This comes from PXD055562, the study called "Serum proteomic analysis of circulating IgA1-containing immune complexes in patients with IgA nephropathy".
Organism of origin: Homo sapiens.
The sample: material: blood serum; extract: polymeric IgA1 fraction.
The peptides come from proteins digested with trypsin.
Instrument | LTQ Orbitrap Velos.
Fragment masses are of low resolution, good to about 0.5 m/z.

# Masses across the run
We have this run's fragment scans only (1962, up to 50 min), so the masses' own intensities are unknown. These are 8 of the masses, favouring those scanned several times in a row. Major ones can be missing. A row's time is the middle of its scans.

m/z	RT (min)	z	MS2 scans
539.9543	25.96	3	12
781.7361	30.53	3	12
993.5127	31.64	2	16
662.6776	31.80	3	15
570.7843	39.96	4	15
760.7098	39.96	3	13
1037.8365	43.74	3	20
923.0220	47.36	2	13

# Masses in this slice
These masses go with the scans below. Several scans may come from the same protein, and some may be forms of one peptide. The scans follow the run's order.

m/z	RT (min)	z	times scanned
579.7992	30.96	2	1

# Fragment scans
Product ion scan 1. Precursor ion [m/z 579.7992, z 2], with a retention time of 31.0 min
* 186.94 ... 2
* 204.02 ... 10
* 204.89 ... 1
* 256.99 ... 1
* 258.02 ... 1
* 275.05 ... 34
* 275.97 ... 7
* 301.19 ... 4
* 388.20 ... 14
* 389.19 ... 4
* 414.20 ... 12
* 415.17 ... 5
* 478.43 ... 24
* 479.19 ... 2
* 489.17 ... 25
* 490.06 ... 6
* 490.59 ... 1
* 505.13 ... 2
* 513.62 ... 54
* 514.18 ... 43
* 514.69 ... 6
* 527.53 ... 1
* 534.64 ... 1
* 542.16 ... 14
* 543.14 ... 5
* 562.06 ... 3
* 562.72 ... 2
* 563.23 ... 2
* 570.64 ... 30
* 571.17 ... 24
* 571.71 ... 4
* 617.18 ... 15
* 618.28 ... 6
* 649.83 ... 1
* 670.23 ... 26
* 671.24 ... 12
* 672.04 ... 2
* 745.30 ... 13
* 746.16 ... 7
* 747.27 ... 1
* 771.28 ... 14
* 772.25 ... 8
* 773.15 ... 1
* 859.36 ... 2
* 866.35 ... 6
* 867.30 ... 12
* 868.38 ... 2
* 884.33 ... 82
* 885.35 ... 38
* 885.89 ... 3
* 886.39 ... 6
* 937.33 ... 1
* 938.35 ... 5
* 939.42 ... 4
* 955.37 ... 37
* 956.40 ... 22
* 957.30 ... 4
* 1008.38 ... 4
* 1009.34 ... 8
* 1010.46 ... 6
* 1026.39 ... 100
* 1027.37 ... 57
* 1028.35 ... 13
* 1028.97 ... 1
First choice: unidentified

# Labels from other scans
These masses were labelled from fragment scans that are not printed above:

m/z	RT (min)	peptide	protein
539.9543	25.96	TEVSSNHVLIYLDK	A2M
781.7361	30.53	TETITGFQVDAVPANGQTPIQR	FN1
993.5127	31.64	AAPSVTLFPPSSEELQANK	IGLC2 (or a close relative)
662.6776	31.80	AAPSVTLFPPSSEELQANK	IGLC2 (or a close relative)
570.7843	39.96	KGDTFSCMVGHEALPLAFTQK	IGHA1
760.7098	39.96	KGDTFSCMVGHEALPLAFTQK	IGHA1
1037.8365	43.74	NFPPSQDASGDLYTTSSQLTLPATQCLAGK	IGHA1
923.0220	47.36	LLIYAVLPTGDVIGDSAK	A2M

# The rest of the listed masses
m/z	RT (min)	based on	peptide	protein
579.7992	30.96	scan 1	not assigned	-